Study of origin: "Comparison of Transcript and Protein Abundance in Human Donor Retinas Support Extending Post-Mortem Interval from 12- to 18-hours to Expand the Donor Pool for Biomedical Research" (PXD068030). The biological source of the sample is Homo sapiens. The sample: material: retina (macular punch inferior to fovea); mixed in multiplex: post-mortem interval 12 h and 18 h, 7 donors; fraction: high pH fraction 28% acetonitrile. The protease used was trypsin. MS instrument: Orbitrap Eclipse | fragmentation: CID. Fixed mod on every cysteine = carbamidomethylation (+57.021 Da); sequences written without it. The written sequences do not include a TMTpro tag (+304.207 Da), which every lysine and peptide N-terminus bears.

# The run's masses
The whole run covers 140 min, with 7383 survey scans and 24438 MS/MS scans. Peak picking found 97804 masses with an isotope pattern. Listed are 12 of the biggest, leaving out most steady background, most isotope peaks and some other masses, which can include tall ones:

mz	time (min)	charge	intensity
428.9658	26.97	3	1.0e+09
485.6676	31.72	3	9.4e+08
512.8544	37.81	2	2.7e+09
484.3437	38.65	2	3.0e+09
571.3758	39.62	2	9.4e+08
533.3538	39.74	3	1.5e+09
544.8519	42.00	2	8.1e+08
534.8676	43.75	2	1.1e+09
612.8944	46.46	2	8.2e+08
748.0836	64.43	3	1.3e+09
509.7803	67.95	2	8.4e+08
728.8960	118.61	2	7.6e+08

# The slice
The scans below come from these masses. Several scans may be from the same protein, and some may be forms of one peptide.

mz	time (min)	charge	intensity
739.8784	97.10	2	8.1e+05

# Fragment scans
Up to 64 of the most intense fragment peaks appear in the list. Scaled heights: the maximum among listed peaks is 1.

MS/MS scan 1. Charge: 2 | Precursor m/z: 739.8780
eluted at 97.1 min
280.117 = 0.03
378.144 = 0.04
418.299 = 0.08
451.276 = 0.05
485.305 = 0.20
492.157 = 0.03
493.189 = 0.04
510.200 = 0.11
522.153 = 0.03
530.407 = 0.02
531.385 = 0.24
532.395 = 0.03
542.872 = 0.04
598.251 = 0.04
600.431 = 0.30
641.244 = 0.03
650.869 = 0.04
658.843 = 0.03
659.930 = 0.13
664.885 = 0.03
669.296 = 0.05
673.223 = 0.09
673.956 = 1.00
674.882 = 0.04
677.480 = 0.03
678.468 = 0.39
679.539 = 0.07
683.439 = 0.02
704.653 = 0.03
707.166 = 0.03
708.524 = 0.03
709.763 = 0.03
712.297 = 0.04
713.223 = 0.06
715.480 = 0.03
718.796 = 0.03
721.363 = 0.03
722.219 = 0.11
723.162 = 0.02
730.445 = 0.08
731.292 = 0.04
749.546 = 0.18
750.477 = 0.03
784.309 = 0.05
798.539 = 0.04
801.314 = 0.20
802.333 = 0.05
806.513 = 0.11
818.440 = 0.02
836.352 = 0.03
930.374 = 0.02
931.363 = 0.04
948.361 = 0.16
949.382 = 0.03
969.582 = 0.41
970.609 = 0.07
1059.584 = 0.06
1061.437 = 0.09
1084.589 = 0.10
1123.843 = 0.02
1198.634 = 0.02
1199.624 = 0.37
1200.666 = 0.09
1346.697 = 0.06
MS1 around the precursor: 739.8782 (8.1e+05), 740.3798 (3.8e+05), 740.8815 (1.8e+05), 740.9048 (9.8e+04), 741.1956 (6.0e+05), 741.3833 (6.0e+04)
Leading candidate: LLFAGYDDFN [99%]
Assigned peaks: 378.144 y3-NH3, 418.299 b1, 492.157 y4-H2O, 510.200 y4, 531.385 b2, 532.395 b2+i, 673.223 y5, 678.468 b3, 713.223 y6-NH3, 784.309 y7-NH3, 801.314 y7, 806.513 b5, 930.374 y8-H2O, 931.363 y8-NH3, 948.361 y8, 969.582 b6, 1061.437 y9, 1084.589 b7, 1199.624 b8, 1346.697 b9

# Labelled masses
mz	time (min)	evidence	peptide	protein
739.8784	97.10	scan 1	LLFAGYDDFN	GNB3